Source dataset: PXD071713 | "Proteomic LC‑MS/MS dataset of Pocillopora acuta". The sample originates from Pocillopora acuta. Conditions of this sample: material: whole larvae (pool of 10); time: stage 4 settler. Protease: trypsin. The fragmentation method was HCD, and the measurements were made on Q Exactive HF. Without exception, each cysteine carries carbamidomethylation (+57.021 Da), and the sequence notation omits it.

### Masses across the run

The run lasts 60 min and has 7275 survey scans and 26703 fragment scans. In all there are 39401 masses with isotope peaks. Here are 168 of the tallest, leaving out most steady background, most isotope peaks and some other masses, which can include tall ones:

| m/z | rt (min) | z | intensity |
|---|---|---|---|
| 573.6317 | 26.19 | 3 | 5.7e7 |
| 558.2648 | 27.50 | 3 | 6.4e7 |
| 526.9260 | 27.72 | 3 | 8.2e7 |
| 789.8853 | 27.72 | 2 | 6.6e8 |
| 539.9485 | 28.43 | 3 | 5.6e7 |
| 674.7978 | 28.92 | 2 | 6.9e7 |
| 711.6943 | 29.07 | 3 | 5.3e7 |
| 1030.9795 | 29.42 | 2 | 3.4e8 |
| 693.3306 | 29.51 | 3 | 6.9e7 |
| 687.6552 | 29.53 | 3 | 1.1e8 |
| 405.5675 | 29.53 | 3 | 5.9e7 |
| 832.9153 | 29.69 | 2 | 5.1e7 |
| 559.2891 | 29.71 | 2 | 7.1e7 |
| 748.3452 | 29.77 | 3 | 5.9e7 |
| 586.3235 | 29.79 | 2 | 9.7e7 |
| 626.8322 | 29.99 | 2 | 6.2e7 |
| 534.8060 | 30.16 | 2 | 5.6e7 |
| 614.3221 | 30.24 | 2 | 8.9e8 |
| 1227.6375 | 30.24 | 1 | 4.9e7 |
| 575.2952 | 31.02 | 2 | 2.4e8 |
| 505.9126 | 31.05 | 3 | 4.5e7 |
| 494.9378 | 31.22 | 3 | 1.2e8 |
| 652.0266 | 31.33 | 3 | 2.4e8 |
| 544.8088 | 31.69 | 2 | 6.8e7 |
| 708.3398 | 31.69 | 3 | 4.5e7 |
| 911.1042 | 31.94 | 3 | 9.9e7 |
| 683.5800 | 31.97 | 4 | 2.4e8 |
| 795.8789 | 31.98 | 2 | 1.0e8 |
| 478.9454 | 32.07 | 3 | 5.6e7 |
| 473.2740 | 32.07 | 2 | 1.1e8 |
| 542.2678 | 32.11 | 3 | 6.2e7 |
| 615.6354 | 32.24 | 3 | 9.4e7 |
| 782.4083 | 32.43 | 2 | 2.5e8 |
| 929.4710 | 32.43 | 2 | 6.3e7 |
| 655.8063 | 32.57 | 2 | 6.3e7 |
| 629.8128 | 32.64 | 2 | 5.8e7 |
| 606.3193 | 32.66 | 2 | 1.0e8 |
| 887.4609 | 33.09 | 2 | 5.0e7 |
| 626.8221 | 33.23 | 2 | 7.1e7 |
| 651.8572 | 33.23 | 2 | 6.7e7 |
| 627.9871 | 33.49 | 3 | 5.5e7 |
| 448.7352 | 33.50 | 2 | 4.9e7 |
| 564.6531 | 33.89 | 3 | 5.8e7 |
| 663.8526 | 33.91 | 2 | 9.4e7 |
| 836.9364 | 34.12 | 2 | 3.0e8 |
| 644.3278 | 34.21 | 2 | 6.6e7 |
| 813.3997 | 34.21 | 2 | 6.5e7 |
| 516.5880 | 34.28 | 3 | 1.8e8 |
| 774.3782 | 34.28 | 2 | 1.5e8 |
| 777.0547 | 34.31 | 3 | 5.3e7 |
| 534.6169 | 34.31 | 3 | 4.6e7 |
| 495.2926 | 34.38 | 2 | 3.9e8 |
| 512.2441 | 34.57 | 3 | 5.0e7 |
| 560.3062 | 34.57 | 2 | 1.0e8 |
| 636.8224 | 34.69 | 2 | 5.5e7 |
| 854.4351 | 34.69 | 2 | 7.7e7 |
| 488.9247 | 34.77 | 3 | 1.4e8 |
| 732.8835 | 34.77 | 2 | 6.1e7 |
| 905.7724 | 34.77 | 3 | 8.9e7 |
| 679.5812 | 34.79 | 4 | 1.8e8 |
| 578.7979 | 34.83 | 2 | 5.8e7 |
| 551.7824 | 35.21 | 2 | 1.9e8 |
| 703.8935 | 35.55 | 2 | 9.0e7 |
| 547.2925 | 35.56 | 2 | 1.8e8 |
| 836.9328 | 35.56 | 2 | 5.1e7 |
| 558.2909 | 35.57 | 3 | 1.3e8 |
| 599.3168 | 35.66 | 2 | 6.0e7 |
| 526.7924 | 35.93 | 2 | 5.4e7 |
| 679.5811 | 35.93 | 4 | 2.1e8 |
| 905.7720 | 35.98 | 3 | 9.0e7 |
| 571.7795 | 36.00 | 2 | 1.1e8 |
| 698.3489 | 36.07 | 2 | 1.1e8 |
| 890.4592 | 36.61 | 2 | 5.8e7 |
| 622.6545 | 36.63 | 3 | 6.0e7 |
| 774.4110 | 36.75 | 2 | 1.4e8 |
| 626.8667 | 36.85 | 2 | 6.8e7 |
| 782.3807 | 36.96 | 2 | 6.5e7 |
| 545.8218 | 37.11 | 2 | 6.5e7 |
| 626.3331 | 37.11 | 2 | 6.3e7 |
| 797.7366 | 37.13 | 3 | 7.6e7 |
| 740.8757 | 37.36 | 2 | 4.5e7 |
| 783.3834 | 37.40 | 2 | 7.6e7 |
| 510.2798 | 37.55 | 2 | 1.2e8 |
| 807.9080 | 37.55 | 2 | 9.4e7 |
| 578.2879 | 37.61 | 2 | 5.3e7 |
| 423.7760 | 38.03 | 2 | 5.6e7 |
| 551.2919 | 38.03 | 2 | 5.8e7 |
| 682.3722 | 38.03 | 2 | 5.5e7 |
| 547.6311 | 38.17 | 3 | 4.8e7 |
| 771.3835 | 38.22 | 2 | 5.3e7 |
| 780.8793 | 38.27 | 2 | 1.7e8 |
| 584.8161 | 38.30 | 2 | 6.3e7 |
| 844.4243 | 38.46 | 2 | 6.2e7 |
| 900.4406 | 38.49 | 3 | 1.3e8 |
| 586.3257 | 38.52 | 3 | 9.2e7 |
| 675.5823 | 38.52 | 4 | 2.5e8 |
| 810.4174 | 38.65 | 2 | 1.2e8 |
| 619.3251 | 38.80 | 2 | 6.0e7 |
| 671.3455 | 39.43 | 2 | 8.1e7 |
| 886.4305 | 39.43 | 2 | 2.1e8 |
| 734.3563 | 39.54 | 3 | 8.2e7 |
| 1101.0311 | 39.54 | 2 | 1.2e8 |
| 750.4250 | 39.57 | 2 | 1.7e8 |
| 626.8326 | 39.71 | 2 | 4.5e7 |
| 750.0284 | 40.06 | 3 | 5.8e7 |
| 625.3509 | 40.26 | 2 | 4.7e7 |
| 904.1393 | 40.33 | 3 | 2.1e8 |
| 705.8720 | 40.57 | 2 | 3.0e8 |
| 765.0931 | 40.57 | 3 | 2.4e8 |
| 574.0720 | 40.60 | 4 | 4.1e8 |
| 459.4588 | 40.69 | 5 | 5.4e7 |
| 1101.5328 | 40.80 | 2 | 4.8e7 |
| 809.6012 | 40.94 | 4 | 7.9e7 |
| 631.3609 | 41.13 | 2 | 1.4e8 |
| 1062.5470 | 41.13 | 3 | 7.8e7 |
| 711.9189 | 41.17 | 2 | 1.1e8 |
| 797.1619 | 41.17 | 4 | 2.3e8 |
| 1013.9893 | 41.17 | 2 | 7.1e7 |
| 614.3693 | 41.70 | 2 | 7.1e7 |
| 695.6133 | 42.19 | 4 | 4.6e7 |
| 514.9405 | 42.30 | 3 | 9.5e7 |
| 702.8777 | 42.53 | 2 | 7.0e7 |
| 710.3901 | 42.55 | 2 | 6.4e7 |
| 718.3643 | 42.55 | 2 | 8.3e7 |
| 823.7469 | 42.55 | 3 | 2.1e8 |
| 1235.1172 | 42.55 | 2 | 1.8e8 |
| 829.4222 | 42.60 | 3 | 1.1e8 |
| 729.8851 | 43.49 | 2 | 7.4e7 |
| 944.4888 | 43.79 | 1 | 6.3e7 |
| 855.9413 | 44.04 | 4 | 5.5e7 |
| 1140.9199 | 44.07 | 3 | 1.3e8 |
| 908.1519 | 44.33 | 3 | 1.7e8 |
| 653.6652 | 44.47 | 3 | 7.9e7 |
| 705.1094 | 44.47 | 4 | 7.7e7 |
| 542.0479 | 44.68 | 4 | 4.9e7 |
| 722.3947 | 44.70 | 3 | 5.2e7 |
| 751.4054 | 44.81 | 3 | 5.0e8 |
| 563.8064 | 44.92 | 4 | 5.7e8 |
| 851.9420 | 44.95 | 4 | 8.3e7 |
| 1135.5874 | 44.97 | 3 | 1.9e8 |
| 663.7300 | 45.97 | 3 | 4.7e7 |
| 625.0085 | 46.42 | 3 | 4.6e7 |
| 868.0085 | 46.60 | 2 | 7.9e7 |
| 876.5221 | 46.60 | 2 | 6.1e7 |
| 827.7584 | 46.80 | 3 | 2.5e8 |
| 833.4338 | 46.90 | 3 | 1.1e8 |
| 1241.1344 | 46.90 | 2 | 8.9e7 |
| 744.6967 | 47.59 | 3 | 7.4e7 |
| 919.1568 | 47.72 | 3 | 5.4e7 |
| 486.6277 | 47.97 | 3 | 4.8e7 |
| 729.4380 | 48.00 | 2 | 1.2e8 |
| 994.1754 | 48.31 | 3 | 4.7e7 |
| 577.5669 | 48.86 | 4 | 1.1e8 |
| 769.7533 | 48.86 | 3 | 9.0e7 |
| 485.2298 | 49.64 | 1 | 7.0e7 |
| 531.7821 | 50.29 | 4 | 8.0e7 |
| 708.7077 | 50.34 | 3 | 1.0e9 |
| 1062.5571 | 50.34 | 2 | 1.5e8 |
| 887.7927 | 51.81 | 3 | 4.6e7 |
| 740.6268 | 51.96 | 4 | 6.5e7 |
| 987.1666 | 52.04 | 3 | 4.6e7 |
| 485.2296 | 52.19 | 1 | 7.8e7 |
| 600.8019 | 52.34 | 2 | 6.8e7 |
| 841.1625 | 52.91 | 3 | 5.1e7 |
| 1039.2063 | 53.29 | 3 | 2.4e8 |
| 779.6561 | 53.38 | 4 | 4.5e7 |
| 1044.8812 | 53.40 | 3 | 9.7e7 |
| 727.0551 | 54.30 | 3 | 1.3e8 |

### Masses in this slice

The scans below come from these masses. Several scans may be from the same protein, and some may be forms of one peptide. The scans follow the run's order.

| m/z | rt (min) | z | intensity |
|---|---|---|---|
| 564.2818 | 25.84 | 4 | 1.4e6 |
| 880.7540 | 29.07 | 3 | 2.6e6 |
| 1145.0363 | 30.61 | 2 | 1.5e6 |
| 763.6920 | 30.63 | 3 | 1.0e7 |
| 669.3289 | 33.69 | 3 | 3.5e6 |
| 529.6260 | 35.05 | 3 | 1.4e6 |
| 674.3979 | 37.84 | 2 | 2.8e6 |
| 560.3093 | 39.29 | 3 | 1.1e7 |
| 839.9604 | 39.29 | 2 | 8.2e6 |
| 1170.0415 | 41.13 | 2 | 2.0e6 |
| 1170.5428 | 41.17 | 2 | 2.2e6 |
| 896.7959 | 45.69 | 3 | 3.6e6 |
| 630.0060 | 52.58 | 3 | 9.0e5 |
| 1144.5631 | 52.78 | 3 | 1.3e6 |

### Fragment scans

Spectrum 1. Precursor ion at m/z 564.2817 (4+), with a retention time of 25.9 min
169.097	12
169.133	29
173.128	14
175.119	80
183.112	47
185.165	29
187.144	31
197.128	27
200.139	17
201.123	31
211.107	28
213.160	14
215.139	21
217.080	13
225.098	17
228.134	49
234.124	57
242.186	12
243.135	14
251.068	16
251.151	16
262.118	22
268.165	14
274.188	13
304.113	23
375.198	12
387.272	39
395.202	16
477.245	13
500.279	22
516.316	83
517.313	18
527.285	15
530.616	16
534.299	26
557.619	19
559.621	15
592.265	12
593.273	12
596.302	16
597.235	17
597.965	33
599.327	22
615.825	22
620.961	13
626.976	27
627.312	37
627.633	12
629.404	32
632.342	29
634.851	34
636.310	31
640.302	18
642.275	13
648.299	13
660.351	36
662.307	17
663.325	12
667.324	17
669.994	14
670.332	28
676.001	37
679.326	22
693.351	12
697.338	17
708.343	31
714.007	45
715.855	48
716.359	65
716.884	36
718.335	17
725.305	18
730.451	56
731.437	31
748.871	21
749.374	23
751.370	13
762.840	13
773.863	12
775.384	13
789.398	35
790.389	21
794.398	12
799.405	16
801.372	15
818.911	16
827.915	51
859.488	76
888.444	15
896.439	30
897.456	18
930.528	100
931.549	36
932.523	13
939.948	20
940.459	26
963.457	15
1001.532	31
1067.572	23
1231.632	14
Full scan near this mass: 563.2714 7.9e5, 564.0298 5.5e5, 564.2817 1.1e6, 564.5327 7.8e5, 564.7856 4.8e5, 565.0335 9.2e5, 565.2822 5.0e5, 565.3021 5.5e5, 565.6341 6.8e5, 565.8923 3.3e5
Fragment annotation:
- y1+, 175.119
- y2+, 274.188
- y3+, 387.272
- y4+, 516.316
- y5+, 629.404
- y6+, 730.451
- y7+, 859.488
- y8+, 930.528
- y9+, 1067.572
- y9++, 534.299
- y10++, 615.825
- y12++, 748.871
- y13++, 799.405
- y14++, 827.915
- y15++, 896.439
- y15+++, 597.965
- y16++, 939.948
- y16+++, 626.976
- y17+++, 676.001
- y18+++, 714.007
- b2+, 228.134
- b3+, 375.198
- b11++, 662.307
- y13-H2O++, 790.389
- y14-H2O++, 818.911
- b2-NH3+, 211.107
- a2+, 200.139
- y16+++ isotope, 627.312
- y12++ isotope, 749.374
Putative peptide: LNFSHGTHEYHAETIELVR with an M+1 precursor
Certainty: near certain
Source protein: Pyruvate kinase (pdam_00016763, A0A3M6TBW5, Pocillopora damicornis)

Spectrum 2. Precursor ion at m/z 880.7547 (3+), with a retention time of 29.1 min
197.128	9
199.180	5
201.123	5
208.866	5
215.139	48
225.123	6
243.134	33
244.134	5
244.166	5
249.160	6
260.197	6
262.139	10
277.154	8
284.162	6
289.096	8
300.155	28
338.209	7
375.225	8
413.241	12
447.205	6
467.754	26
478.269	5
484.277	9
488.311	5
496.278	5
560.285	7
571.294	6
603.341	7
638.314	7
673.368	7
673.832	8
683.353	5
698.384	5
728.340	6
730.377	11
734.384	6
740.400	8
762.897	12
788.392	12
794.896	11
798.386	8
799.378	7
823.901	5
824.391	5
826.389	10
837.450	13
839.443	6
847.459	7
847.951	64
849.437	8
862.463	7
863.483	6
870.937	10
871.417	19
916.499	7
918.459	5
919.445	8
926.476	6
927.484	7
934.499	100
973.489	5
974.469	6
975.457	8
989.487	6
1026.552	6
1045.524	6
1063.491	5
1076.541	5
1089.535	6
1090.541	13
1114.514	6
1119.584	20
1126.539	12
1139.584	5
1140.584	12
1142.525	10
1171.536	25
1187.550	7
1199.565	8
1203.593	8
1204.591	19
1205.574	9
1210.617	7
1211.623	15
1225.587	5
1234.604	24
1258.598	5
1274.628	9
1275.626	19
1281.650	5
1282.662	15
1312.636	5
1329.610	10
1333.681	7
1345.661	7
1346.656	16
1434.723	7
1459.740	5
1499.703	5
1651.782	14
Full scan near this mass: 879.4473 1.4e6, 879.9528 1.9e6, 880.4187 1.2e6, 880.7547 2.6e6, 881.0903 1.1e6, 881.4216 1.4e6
Fragment annotation:
- y2+, 262.139
- y3+, 375.225
- y4+, 488.311
- y5+, 603.341
- y6+, 740.400
- y7+, 837.450
- y8+, 934.499
- y8++, 467.754
- y10+, 1119.584
- y10++, 560.285
- y11+, 1234.604
- y12+, 1333.681
- y13+, 1434.723
- y15+, 1651.782
- y15++, 826.389
- y17++, 919.445
- y19++, 1063.491
- y21++, 1142.525
- b2+, 243.134
- b4+, 413.241
- y2-H2O+, 244.134
- y8-H2O+, 916.499
- y9-NH3+, 1045.524
- y18-H2O++, 974.469
- b2-H2O+, 225.123
- b3-H2O+, 338.209
- b5-H2O+, 496.278
- a2+, 215.139
- internal-PPHDII, 673.368
Putative peptide: EILGTCQSVGCTVDGQPPHDIIDK with an M+1 precursor
Certainty: near certain
Source protein: Large ribosomal subunit protein uL11 (pdam_00007957, A0A3M6UF07, Pocillopora damicornis)

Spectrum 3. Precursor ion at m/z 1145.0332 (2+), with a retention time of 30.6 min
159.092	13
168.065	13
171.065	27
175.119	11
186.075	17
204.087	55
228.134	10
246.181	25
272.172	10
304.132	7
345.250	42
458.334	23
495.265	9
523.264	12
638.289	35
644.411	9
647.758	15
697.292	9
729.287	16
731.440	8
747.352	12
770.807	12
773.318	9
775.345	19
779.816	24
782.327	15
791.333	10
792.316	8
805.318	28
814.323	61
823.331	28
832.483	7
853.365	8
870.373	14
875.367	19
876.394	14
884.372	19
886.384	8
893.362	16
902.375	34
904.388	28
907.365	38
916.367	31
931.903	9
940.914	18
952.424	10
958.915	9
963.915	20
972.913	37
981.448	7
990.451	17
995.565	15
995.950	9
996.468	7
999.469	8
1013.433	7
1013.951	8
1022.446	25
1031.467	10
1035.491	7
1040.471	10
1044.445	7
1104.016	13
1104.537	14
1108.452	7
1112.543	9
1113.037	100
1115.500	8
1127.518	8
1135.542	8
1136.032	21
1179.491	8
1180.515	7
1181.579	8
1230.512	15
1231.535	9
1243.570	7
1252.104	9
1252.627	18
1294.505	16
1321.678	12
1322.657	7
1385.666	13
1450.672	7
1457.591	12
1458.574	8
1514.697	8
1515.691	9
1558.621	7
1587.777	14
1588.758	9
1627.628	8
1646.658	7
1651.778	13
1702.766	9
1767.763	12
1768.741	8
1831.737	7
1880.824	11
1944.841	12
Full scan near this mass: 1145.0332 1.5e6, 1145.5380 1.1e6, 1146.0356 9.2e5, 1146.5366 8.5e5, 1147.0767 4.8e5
Fragment annotation:
- y2+, 246.181
- y3+, 345.250
- y4+, 458.334
- y5+, 644.411
- y6+, 731.440
- y7+, 832.483
- y8+, 995.565
- y12+, 1385.666
- y13+, 1514.697
- y14+, 1651.778
- y16++, 952.424
- y17++, 995.950
- y18++, 1031.467
- b3+, 228.134
- b6+, 523.264
- b7+, 638.289
- b8+, 775.345
- b9+, 904.388
- b11+, 1108.452
- b12+, 1179.491
- b13+, 1294.505
- b13++, 647.758
- b14+, 1457.591
- b14++, 729.287
- b15+, 1558.621
- b15++, 779.816
- b16++, 823.331
- b17+, 1831.737
- b17++, 916.367
- b18+, 1944.841
- b18++, 972.913
- b19++, 1022.446
- y12-CH4SO+, 1321.678
- y14-CH4SO+, 1587.777
- y18-CH4SO++, 999.469
- b9-H2O+, 886.384
- b11-CH4SO+, 1044.445
- b13-CH4SO+, 1230.512
- b15-H2O++, 770.807
- b16-H2O+, 1627.628
- b16-H2O++, 814.323
- b17-H2O++, 907.365
- b18-CH4SO+, 1880.824
- b18-H2O++, 963.915
- b19-H2O++, 1013.433
- a6+, 495.265
- a8+, 747.352
- a9+, 876.394
- precursor-CH4SO++, 1113.037
- precursor-H2O++, 1136.032
- immonium W, 159.092
- y13+ isotope, 1515.691
Putative peptide: GVAASHDHEGM(+15.99)ADYTSWIVVK
Certainty: likely

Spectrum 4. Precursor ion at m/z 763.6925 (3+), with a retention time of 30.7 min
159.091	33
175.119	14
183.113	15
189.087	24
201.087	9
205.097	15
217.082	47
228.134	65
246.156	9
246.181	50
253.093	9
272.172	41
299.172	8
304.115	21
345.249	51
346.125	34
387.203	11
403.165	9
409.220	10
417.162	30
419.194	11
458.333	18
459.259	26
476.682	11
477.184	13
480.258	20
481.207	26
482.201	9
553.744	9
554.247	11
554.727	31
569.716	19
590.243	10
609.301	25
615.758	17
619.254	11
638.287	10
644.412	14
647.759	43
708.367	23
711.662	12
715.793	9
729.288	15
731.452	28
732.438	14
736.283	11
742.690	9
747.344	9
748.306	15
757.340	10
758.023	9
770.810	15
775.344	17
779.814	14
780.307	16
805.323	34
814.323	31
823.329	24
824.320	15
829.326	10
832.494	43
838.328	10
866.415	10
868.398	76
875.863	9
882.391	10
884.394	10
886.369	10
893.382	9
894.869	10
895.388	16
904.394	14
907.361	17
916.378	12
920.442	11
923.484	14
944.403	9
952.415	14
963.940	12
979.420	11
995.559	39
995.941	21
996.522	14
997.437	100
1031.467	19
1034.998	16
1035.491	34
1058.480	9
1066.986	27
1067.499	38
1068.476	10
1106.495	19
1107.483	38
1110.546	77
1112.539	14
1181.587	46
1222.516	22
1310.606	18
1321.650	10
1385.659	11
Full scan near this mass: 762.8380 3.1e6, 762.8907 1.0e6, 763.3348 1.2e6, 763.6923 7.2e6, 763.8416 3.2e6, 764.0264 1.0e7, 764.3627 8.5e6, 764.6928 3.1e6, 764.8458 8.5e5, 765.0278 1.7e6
Fragment annotation:
- y2+, 246.181
- y3+, 345.249
- y4+, 458.333
- y5+, 644.412
- y6+, 731.452
- y7+, 832.494
- y8+, 995.559
- y12+, 1385.659
- y17++, 995.941
- y18++, 1031.467
- y19++, 1066.986
- y19+++, 711.662
- b3+, 228.134
- b4+, 299.172
- b7+, 638.287
- b8+, 775.344
- b9+, 904.394
- b10++, 481.207
- b11++, 554.727
- b12++, 590.243
- b13++, 647.759
- b14++, 729.288
- b15++, 779.814
- b16++, 823.329
- b17++, 916.378
- y19-NH3++, 1058.480
- b8-H2O+, 757.340
- b9-H2O+, 886.369
- b15-H2O++, 770.810
- b16-H2O++, 814.323
- b17-H2O++, 907.361
- precursor-NH3+++, 758.023
- internal-SWI, 387.203
- internal-SHDH, 477.184
- immonium W, 159.091
Putative peptide: GVAASHDHEGM(+15.99)ADYTSWIVVK
Certainty: likely

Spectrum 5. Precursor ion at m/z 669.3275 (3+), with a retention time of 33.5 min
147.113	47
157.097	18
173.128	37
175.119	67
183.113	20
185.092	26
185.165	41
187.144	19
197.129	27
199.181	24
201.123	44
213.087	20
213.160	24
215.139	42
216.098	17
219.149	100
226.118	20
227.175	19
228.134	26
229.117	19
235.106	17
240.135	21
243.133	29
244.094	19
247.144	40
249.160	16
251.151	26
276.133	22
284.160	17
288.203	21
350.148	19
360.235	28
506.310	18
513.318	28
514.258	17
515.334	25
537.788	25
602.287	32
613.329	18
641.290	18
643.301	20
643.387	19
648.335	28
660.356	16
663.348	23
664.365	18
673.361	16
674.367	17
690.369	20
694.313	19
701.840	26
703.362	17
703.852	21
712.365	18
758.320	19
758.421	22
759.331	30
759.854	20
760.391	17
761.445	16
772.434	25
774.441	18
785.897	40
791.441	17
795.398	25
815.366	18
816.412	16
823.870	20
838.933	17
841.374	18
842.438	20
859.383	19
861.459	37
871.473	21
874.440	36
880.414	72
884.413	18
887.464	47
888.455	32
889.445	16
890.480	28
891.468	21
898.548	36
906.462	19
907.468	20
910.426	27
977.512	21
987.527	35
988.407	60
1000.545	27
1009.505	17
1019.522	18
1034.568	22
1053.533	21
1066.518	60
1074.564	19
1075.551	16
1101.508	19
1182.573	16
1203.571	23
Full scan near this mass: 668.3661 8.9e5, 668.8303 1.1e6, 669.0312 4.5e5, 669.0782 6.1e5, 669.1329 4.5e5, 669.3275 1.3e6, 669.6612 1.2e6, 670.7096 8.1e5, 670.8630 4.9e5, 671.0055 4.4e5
Fragment annotation:
- y1+, 175.119
- y4+, 506.310
- y7+, 795.398
- y8+, 910.426
- y9+, 1009.505
- y10+, 1066.518
- y11+, 1203.571
- y11++, 602.287
- y14++, 701.840
- y16++, 823.870
- y17++, 880.414
- b2+, 247.144
- b3+, 360.235
- y6-H2O+, 690.369
- y16-NH3++, 815.366
- b6-H2O+, 643.301
- a2+, 219.149
- internal-DGA, 244.094
Putative peptide: FVLEDGAAHGVDSSDLAFR
Certainty: near certain
Source protein: Tr-type G domain-containing protein (pdam_00023159, A0A3M6US64, Pocillopora damicornis)

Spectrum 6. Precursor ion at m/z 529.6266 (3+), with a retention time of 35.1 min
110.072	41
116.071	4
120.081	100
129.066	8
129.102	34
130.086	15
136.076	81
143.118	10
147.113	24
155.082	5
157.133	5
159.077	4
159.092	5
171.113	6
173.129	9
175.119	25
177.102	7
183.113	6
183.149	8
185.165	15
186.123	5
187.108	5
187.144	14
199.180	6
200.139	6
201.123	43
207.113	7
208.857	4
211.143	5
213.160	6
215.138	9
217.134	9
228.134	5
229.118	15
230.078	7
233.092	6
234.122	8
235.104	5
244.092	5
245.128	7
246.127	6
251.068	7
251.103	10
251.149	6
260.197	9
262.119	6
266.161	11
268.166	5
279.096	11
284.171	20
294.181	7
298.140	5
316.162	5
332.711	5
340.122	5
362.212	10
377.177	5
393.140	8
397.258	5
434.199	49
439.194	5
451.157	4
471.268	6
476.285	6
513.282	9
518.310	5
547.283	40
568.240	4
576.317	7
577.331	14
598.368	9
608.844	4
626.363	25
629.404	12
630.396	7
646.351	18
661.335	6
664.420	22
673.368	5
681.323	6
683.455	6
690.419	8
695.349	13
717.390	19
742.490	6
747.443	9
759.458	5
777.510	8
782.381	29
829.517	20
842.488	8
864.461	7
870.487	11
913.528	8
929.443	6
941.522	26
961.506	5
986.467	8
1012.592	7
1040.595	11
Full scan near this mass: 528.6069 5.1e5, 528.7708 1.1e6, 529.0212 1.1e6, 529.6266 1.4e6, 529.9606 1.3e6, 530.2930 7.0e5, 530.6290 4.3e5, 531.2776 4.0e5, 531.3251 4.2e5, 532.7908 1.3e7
Fragment annotation:
- y1+, 175.119
- y3+, 377.177
- y4+, 434.199
- y5+, 547.283
- y6+, 646.351
- y7+, 717.390
- y8+, 864.461
- y9+, 961.506
- b4+, 513.282
- b5+, 626.363
- b6++, 362.212
- b7+, 870.487
- b8+, 941.522
- b8++, 471.268
- b9+, 1040.595
- b10++, 577.331
- a5+, 598.368
- a7+, 842.488
- a8+, 913.528
- a9+, 1012.592
- immonium F, 120.081
Putative peptide: IRDQLPFAVIGSDR
Certainty: near certain
Source protein: Septin (pdam_00000581, A0A3M6TYM5, Pocillopora damicornis)

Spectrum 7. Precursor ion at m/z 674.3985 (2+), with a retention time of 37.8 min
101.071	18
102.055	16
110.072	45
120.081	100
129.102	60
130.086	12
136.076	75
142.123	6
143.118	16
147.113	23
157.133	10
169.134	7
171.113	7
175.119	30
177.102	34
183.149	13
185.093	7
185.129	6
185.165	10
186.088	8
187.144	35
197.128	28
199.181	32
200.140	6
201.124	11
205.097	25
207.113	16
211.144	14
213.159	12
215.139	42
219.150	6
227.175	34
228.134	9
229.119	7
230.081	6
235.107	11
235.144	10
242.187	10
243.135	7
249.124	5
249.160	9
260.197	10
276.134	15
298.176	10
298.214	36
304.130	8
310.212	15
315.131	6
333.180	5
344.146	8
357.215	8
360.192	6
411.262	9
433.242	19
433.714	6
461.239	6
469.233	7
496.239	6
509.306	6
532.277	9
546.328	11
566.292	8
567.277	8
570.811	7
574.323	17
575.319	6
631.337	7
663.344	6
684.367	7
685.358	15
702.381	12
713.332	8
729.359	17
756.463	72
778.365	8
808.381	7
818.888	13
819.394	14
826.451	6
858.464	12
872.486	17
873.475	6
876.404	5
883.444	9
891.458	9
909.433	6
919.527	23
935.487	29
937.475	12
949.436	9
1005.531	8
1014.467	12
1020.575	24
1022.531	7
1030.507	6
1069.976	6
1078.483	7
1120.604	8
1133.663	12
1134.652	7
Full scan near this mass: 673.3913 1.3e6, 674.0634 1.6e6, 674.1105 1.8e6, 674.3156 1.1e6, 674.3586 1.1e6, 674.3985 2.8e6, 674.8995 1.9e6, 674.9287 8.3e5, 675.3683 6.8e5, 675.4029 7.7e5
Fragment annotation:
- y1+, 147.113
- y4+, 433.242
- y5+, 546.328
- y7+, 756.463
- y8+, 919.527
- y9+, 1020.575
- y10+, 1133.663
- b2+, 215.139
- y1-H2O+, 129.102
- y1-NH3+, 130.086
- b2-H2O+, 197.128
- b3-H2O+, 310.212
- b4-H2O+, 411.262
- b5-H2O+, 574.323
- a2+, 187.144
- internal-PIINA, 509.306
- immonium Y, 136.076
Putative peptide: ITLTYPIINATK
Certainty: near certain
Source protein: 6-phosphogluconolactonase (pdam_00017866, A0A3M6TDA2, Pocillopora damicornis)

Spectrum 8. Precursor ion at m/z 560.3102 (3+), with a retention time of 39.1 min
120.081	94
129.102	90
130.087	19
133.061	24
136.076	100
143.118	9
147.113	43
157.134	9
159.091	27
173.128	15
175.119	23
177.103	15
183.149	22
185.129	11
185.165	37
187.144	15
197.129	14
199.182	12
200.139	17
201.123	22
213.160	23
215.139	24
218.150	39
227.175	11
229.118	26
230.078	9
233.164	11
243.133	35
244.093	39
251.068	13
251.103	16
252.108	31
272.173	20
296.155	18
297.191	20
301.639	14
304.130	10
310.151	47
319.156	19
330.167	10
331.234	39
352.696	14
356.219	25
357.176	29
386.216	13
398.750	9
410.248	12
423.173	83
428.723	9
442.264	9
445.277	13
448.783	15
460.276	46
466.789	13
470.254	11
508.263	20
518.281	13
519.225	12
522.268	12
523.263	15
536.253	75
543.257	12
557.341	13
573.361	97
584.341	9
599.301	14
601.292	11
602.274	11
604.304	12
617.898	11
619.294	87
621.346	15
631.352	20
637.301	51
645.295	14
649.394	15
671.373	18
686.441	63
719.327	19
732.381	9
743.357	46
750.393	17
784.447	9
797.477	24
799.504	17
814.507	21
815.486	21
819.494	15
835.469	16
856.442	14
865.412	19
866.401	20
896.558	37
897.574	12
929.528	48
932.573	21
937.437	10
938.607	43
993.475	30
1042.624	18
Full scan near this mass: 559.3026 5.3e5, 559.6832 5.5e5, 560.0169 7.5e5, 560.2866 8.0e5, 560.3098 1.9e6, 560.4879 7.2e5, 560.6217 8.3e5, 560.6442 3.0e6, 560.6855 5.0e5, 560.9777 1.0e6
Fragment annotation:
- y1+, 147.113
- y2+, 218.150
- y3+, 331.234
- y4+, 460.276
- y5+, 573.361
- y6+, 686.441
- y7+, 814.507
- y8+, 929.528
- y9+, 1042.624
- b2+, 252.108
- b4+, 423.173
- b5+, 536.253
- b6+, 637.301
- b6++, 319.156
- b7+, 750.393
- b8+, 865.412
- b9+, 993.475
- y1-H2O+, 129.102
- y1-NH3+, 130.087
- y2-H2O+, 200.139
- y2-NH3+, 201.123
- y4-H2O+, 442.264
- y7-NH3+, 797.477
- y7-H2O++, 398.750
- b5-NH3+, 519.225
- b6-H2O+, 619.294
- b6-H2O++, 310.151
- b7-H2O+, 732.381
- a5+, 508.263
- internal-TLD, 330.167
- internal-IIE, 356.219
- internal-LDQ, 357.176
Putative peptide: HNGNLTLDQIIEIAK
Certainty: near certain
Source protein: Large ribosomal subunit protein uL11 (pdam_00007957, A0A3M6UF07, Pocillopora damicornis)

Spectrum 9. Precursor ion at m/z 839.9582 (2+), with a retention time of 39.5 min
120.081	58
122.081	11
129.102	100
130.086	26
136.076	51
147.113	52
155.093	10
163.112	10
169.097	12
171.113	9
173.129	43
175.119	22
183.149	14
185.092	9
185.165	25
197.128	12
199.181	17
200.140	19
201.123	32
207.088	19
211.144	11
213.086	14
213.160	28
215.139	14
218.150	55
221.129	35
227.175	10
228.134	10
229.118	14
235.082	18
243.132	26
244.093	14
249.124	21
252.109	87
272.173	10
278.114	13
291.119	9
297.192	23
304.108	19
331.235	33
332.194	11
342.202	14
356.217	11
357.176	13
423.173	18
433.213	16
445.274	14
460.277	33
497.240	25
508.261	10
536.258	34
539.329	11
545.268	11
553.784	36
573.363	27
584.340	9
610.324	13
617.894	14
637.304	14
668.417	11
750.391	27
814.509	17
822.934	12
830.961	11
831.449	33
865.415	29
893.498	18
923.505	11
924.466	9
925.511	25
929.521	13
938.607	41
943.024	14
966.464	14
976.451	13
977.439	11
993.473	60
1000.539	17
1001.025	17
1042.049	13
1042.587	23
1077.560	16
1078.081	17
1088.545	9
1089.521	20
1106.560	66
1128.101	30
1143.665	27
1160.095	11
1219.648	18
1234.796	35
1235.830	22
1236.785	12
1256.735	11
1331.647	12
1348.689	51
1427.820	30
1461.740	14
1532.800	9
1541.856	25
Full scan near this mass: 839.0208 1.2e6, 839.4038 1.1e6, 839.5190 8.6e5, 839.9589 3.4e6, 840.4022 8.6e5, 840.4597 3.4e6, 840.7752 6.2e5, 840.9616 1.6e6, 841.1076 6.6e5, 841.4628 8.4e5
Same neutral mass as scan 8, in a different charge state and at about the same time. Shared peaks include scan 8's b9+, y1+, y2+, y3+, y4+, y5+, y7+ and y8+.
Fragment annotation:
- y1+, 147.113
- y2+, 218.150
- y3+, 331.235
- y4+, 460.277
- y5+, 573.363
- y7+, 814.509
- y8+, 929.521
- y10+, 1143.665
- y11+, 1256.735
- y13+, 1427.820
- y14+, 1541.856
- b2+, 252.109
- b4+, 423.173
- b5+, 536.258
- b6+, 637.304
- b7+, 750.391
- b8+, 865.415
- b8++, 433.213
- b9+, 993.473
- b9++, 497.240
- b10+, 1106.560
- b10++, 553.784
- b11+, 1219.648
- b11++, 610.324
- b12+, 1348.689
- b14+, 1532.800
- y1-H2O+, 129.102
- y1-NH3+, 130.086
- y2-H2O+, 200.140
- y2-NH3+, 201.123
- b2-NH3+, 235.082
- b3-H2O+, 291.119
- b9-NH3+, 976.451
- b10-H2O+, 1088.545
- b10-NH3+, 1089.521
- b10-NH3++, 545.268
- b12-NH3+, 1331.647
- a5+, 508.261
- precursor-H2O++, 830.961
- precursor-NH3++, 831.449
- internal-LT-H2O, 197.128
- internal-II-CO, 199.181
- internal-LT, 215.139
- internal-II, 227.175
- internal-NL, 228.134
- internal-LD, 229.118
- internal-IE, 243.132
- internal-DQ, 244.093
- internal-IIE, 356.217
- internal-LDQ, 357.176
Putative peptide: HNGNLTLDQIIEIAK
Certainty: near certain
Source protein: Large ribosomal subunit protein uL11 (pdam_00007957, A0A3M6UF07, Pocillopora damicornis)

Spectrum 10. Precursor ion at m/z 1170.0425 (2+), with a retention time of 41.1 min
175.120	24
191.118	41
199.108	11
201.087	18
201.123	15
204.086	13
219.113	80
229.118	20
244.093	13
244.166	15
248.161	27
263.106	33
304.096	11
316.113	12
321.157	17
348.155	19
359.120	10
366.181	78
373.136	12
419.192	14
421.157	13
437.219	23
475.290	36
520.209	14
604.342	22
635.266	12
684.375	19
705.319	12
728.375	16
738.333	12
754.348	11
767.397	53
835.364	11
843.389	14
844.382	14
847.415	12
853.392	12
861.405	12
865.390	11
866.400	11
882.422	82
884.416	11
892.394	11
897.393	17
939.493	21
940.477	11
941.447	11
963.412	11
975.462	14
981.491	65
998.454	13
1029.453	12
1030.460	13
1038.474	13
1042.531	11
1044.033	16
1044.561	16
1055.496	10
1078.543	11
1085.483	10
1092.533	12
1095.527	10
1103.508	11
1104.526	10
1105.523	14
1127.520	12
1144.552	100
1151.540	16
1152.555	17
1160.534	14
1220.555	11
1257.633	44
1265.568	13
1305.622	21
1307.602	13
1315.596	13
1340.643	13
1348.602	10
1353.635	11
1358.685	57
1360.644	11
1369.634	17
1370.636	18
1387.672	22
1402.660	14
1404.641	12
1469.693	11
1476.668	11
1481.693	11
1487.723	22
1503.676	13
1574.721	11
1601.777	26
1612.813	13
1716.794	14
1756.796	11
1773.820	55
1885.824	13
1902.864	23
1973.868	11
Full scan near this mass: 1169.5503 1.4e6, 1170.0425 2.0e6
Fragment annotation:
- y2+, 248.161
- y4+, 475.290
- y6+, 767.397
- y7+, 882.422
- y8+, 981.491
- y9+, 1144.552
- y10+, 1257.633
- y11+, 1358.685
- y12+, 1487.723
- y13+, 1601.777
- y14+, 1716.794
- y15+, 1773.820
- y16+, 1902.864
- b2+, 219.113
- b3+, 366.181
- b4+, 437.219
- y7-NH3+, 865.390
- y9-NH3+, 1127.520
- y15-NH3+, 1756.796
- y16-NH3+, 1885.824
- a2+, 191.118
- internal-AE, 201.087
- internal-NE, 244.093
- internal-FAE, 348.155
- internal-DNE, 359.120
- internal-AEGD, 373.136
- y7-NH3+ isotope, 866.400
Putative peptide: AFFAEGDNETLYVDYENITK
Certainty: near certain
Source protein: Pyruvate kinase (pdam_00016763, A0A3M6TBW5, Pocillopora damicornis)

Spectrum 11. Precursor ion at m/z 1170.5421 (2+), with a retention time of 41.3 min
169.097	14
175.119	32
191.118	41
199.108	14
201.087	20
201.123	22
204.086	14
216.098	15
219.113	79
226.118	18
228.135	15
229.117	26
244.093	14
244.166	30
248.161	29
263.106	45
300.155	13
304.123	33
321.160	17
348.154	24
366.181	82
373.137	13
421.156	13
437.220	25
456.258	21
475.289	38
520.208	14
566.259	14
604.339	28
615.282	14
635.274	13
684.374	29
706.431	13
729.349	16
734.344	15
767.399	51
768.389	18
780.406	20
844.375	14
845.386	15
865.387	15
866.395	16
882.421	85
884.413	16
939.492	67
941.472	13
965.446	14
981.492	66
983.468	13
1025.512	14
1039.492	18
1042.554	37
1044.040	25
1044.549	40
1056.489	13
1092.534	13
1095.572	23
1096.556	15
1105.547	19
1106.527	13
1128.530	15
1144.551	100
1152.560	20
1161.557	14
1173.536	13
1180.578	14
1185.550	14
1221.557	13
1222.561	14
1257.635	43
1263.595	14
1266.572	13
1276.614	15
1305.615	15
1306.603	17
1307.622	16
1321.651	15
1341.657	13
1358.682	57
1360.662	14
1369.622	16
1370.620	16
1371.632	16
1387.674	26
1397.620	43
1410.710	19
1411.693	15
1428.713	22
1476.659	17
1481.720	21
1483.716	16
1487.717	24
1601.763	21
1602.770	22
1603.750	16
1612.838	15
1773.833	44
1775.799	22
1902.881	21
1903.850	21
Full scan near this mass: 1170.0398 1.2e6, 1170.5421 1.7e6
Fragment annotation:
- y2+, 248.161
- y4+, 475.289
- y5+, 604.339
- y6+, 767.399
- y7+, 882.421
- y8+, 981.492
- y9+, 1144.551
- y10+, 1257.635
- y11+, 1358.682
- y12+, 1487.717
- y13+, 1601.763
- y15+, 1773.833
- y16+, 1902.881
- b2+, 219.113
- b3+, 366.181
- b4+, 437.220
- b5+, 566.259
- y7-NH3+, 865.387
- y11-NH3+, 1341.657
- a2+, 191.118
- internal-FAE, 348.154
- internal-AEGD, 373.137
- y7-NH3+ isotope, 866.395
- y13+ isotope, 1602.770
Putative peptide: AFFAEGDNETLYVDYENITK with an M+1 precursor
Certainty: near certain
Source protein: Pyruvate kinase (pdam_00016763, A0A3M6TBW5, Pocillopora damicornis)

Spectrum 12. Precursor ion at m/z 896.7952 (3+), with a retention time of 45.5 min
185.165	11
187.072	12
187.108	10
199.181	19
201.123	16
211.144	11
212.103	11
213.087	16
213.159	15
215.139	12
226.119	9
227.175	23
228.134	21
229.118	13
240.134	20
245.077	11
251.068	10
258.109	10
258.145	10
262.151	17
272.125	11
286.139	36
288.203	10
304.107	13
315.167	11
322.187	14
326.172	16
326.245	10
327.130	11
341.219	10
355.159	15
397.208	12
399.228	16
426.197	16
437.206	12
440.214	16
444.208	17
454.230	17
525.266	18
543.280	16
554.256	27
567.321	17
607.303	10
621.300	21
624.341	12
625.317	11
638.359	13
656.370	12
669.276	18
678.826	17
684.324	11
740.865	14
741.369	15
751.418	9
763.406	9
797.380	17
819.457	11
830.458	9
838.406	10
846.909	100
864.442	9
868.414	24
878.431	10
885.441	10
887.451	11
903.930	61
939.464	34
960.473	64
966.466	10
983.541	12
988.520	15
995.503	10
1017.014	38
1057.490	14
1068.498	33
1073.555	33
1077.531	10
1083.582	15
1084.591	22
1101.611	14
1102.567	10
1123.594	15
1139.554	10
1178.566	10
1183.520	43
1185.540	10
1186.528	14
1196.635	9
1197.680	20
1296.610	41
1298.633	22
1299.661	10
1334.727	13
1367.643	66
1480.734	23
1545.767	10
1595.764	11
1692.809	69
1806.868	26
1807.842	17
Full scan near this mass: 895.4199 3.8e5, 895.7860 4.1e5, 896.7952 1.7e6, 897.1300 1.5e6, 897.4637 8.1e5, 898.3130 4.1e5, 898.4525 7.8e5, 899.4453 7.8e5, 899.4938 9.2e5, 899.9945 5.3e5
Fragment annotation:
- y2+, 262.151
- y4+, 554.256
- y5+, 669.276
- y6+, 797.380
- y7+, 868.414
- y8+, 939.464
- y9+, 1068.498
- y10+, 1183.520
- y11+, 1296.610
- y12+, 1367.643
- y12++, 684.324
- y13+, 1480.734
- y13++, 740.865
- y14+, 1595.764
- y15+, 1692.809
- y15++, 846.909
- y16+, 1806.868
- y16++, 903.930
- y17++, 960.473
- y18++, 1017.014
- y19++, 1073.555
- b3+, 258.145
- b4+, 315.167
- b5+, 444.208
- b6+, 543.280
- b7+, 656.370
- y15-NH3++, 838.406
- b3-H2O+, 240.134
- b5-H2O+, 426.197
- b6-H2O+, 525.266
- b7-H2O+, 638.359
- internal-VL-CO, 185.165
- internal-GE, 187.072
- internal-SV, 187.108
- internal-LI-CO, 199.181
- internal-EV-CO, 201.123
- internal-NP, 212.103
- internal-PD, 213.087
- internal-VL, 213.159
- internal-LI, 227.175
- internal-IN, 228.134
- internal-EV, 229.118
- internal-DE, 245.077
- internal-EAA, 272.125
- internal-VGE, 286.139
- internal-PDI, 326.172
- internal-VLI, 326.245
- internal-NPD, 327.130
- internal-IIN, 341.219
- internal-PDIA, 397.208
- internal-INPD, 440.214
- internal-PDIALD, 625.317
- y13++ isotope, 741.369
Putative peptide: ASVGEVLIINPDIALDEAAKDYESR
Certainty: near certain
Source protein: 6-phosphogluconolactonase (pdam_00017866, A0A3M6TDA2, Pocillopora damicornis)

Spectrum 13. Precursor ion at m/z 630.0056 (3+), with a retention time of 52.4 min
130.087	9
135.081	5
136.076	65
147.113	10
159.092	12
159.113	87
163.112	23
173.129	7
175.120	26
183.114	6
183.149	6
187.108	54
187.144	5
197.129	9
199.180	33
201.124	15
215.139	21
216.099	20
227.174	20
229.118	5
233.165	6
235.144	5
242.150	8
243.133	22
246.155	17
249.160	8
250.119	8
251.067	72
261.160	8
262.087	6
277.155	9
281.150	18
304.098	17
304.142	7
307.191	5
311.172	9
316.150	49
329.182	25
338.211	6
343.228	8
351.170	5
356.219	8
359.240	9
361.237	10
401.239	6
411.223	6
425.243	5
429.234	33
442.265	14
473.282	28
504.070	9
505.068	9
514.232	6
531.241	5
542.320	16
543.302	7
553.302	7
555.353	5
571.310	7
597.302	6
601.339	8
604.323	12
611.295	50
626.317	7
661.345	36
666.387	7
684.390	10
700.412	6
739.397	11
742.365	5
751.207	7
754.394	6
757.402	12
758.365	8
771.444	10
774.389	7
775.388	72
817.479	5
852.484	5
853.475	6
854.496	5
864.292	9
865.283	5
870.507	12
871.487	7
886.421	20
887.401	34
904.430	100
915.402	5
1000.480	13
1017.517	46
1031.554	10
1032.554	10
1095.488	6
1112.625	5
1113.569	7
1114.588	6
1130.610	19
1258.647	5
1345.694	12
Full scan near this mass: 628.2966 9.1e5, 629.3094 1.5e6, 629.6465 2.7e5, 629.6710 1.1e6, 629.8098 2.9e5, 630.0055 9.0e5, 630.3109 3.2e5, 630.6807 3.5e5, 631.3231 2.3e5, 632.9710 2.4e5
Fragment annotation:
- y1+, 175.120
- y2+, 246.155
- y3+, 359.240
- y4+, 473.282
- y5+, 604.323
- y6+, 661.345
- y7+, 775.388
- y8+, 904.430
- y9+, 1017.517
- y10+, 1130.610
- y11+, 1258.647
- y12+, 1345.694
- b2+, 187.108
- b3+, 316.150
- b4+, 429.234
- b5+, 542.320
- b7+, 757.402
- b10+, 1112.625
- y7-NH3+, 758.365
- y8-H2O+, 886.421
- y8-NH3+, 887.401
- y9-NH3+, 1000.480
- y10-NH3+, 1113.569
- b4-H2O+, 411.223
- b7-H2O+, 739.397
- b8-H2O+, 852.484
- b8-NH3+, 853.475
- a2+, 159.113
- a4+, 401.239
- internal-IS-CO, 173.129
- internal-IS-H2O, 183.114
- internal-II-CO, 199.180
- internal-IS, 201.124
- internal-EI-CO, 215.139
- internal-SQ, 216.099
- internal-II, 227.174
- internal-VE, 229.118
- internal-QL, 242.150
- internal-EI, 243.133
- internal-ISQ-H2O, 311.172
- internal-ISQ, 329.182
- internal-EII, 356.219
- internal-IISQ, 442.265
Putative peptide: SVEIISQLIENGMNIAR with an M+1 precursor
Certainty: near certain
Source protein: Pyruvate kinase (pdam_00016763, A0A3M6TBW5, Pocillopora damicornis)

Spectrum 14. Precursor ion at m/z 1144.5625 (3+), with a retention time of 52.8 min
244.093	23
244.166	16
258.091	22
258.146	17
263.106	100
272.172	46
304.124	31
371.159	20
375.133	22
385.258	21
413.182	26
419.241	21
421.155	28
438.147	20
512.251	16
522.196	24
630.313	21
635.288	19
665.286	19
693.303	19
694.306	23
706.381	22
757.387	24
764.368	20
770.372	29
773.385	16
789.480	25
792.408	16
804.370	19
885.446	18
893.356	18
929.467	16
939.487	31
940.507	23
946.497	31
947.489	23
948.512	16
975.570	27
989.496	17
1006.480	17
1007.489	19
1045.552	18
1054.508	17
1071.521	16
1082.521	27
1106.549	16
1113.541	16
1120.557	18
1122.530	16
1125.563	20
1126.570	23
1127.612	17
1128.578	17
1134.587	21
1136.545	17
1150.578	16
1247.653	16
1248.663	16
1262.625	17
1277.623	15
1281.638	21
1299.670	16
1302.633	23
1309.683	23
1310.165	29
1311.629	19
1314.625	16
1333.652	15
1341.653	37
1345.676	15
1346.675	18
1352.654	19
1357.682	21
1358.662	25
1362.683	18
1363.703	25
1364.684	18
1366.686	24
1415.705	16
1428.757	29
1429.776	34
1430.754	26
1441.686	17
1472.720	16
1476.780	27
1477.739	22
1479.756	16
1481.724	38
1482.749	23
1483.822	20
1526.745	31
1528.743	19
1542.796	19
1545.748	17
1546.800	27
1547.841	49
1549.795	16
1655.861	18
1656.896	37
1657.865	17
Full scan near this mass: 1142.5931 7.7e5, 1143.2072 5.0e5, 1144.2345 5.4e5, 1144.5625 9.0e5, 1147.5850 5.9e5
Fragment annotation: nothing assigned
Putative peptide: no peptide assigned

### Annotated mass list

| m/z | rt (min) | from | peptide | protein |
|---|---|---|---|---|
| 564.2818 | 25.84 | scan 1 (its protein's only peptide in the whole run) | LNFSHGTHEYHAETIELVR with an M+1 precursor | Pyruvate kinase (A0A3M6TBW5) (rests on one peptide) |
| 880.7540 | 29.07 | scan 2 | EILGTCQSVGCTVDGQPPHDIIDK with an M+1 precursor | Large ribosomal subunit protein uL11 (A0A3M6UF07) |
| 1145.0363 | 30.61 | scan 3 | GVAASHDHEGM(+15.99)ADYTSWIVVK (uncertain) | - |
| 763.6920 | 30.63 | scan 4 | GVAASHDHEGM(+15.99)ADYTSWIVVK (uncertain) | - |
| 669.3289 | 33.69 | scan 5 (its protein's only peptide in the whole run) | FVLEDGAAHGVDSSDLAFR | Tr-type G domain-containing protein (A0A3M6US64) (rests on one peptide) |
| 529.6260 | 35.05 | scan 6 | IRDQLPFAVIGSDR | Septin (A0A3M6TYM5) |
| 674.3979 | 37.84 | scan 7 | ITLTYPIINATK | 6-phosphogluconolactonase (A0A3M6TDA2) |
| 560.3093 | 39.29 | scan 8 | HNGNLTLDQIIEIAK | Large ribosomal subunit protein uL11 (A0A3M6UF07) |
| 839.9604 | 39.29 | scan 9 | HNGNLTLDQIIEIAK | Large ribosomal subunit protein uL11 (A0A3M6UF07) |
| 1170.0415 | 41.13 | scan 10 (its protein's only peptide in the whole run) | AFFAEGDNETLYVDYENITK | Pyruvate kinase (A0A3M6TBW5) (rests on one peptide) |
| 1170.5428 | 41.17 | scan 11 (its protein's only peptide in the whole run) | AFFAEGDNETLYVDYENITK with an M+1 precursor | Pyruvate kinase (A0A3M6TBW5) (rests on one peptide) |
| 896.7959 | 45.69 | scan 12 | ASVGEVLIINPDIALDEAAKDYESR | 6-phosphogluconolactonase (A0A3M6TDA2) |
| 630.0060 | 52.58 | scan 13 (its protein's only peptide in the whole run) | SVEIISQLIENGMNIAR with an M+1 precursor | Pyruvate kinase (A0A3M6TBW5) (rests on one peptide) |
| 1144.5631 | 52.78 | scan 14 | unknown | - |

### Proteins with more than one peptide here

- Scans 1, 10, 11 and 13: 3 peptides of Pyruvate kinase (pdam_00016763, A0A3M6TBW5, Pocillopora damicornis). These scans cover residues 60-95 and 145-164 of its 553 residues.
- Scans 2, 8 and 9: 2 peptides of Large ribosomal subunit protein uL11 (pdam_00007957, A0A3M6UF07, Pocillopora damicornis). These scans cover residues 100-114 and 131-154 of its 208 residues.
- Scans 7 and 12: 2 peptides of 6-phosphogluconolactonase (pdam_00017866, A0A3M6TDA2, Pocillopora damicornis). These scans cover residues 92-116 and 173-184 of its 238 residues.